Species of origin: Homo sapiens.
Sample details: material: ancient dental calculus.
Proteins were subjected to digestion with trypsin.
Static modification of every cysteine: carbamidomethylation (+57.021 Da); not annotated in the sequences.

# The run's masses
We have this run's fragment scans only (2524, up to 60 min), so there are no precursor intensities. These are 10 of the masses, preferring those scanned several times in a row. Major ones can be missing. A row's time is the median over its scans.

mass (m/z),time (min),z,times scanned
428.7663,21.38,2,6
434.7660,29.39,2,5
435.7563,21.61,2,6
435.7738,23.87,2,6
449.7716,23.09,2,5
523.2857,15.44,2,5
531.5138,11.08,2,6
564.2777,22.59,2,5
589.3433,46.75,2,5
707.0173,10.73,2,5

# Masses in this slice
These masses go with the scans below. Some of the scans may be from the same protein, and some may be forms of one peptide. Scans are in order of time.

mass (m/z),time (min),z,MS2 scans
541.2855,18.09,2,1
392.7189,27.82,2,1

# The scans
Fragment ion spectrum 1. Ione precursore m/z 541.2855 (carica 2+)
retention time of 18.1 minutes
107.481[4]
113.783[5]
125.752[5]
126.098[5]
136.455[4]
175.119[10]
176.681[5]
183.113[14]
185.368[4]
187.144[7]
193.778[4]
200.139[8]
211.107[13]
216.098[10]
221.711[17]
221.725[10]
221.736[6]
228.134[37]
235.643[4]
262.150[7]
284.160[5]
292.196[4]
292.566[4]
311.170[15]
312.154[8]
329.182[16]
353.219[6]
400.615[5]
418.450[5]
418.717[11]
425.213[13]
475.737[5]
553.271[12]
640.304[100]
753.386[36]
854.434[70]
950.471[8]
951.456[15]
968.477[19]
Rank 1: LNTLSQYSR
Reliability: 99%
Peak assignments:
- y1, 175.119
- a2, 200.139
- b2-NH3, 211.107
- internal NT, 216.098
- b2, 228.134
- y2, 262.150
- b3-H2O, 311.170
- b3-NH3, 312.154
- b3, 329.182
- y7-H2O^2, 418.717
- y3, 425.213
- y8-H2O^2, 475.737
- y4, 553.271
- y5, 640.304
- y6, 753.386
- y7, 854.434
- y8-H2O, 950.471
- y8-NH3, 951.456
- y8, 968.477

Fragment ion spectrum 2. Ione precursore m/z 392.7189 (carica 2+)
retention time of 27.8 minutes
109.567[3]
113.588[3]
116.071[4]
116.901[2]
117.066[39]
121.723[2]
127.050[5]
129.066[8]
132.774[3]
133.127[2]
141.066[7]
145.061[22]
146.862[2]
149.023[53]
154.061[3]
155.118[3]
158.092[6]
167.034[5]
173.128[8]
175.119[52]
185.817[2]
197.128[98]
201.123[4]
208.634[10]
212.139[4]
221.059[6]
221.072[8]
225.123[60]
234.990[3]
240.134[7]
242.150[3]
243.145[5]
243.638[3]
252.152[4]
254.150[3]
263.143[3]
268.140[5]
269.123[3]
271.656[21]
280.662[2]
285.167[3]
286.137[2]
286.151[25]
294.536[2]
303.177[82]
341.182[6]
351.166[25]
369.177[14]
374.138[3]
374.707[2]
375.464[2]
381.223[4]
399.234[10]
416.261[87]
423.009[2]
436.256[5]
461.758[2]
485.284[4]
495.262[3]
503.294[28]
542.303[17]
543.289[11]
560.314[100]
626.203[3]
Rank 1: [-17.0265]-QLGSLQR
Reliability: 98%
Peak assignments:
- internal GS-CO, 117.066
- internal GS-H2O, 127.050
- internal GS, 145.061
- y1-NH3, 158.092
- internal SL-CO, 173.128
- y1, 175.119
- a2, 197.128
- internal SL, 201.123
- b2, 225.123
- internal LQ, 242.150
- y4-H2O^2, 243.145
- y4-NH3^2, 243.638
- y4^2, 252.152
- a3, 254.150
- y5-H2O^2, 271.656
- y5^2, 280.662
- y2-H2O, 285.167
- y2-NH3, 286.151
- y2, 303.177
- a4, 341.182
- b4-H2O, 351.166
- b4, 369.177
- y3-NH3, 399.234
- y3, 416.261
- y4-H2O, 485.284
- y4, 503.294
- y5-H2O, 542.303
- y5-NH3, 543.289
- y5, 560.314

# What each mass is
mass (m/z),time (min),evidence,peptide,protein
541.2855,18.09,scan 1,LNTLSQYSR,AMBN
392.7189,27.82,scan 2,[-17.0265]-QLGSLQR,AMBN

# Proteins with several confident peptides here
- Scans 1 and 2: 2 peptides of Ameloblastin (AMBN, Q9NP70). These scans cover residues 49-64 of its 447 residues.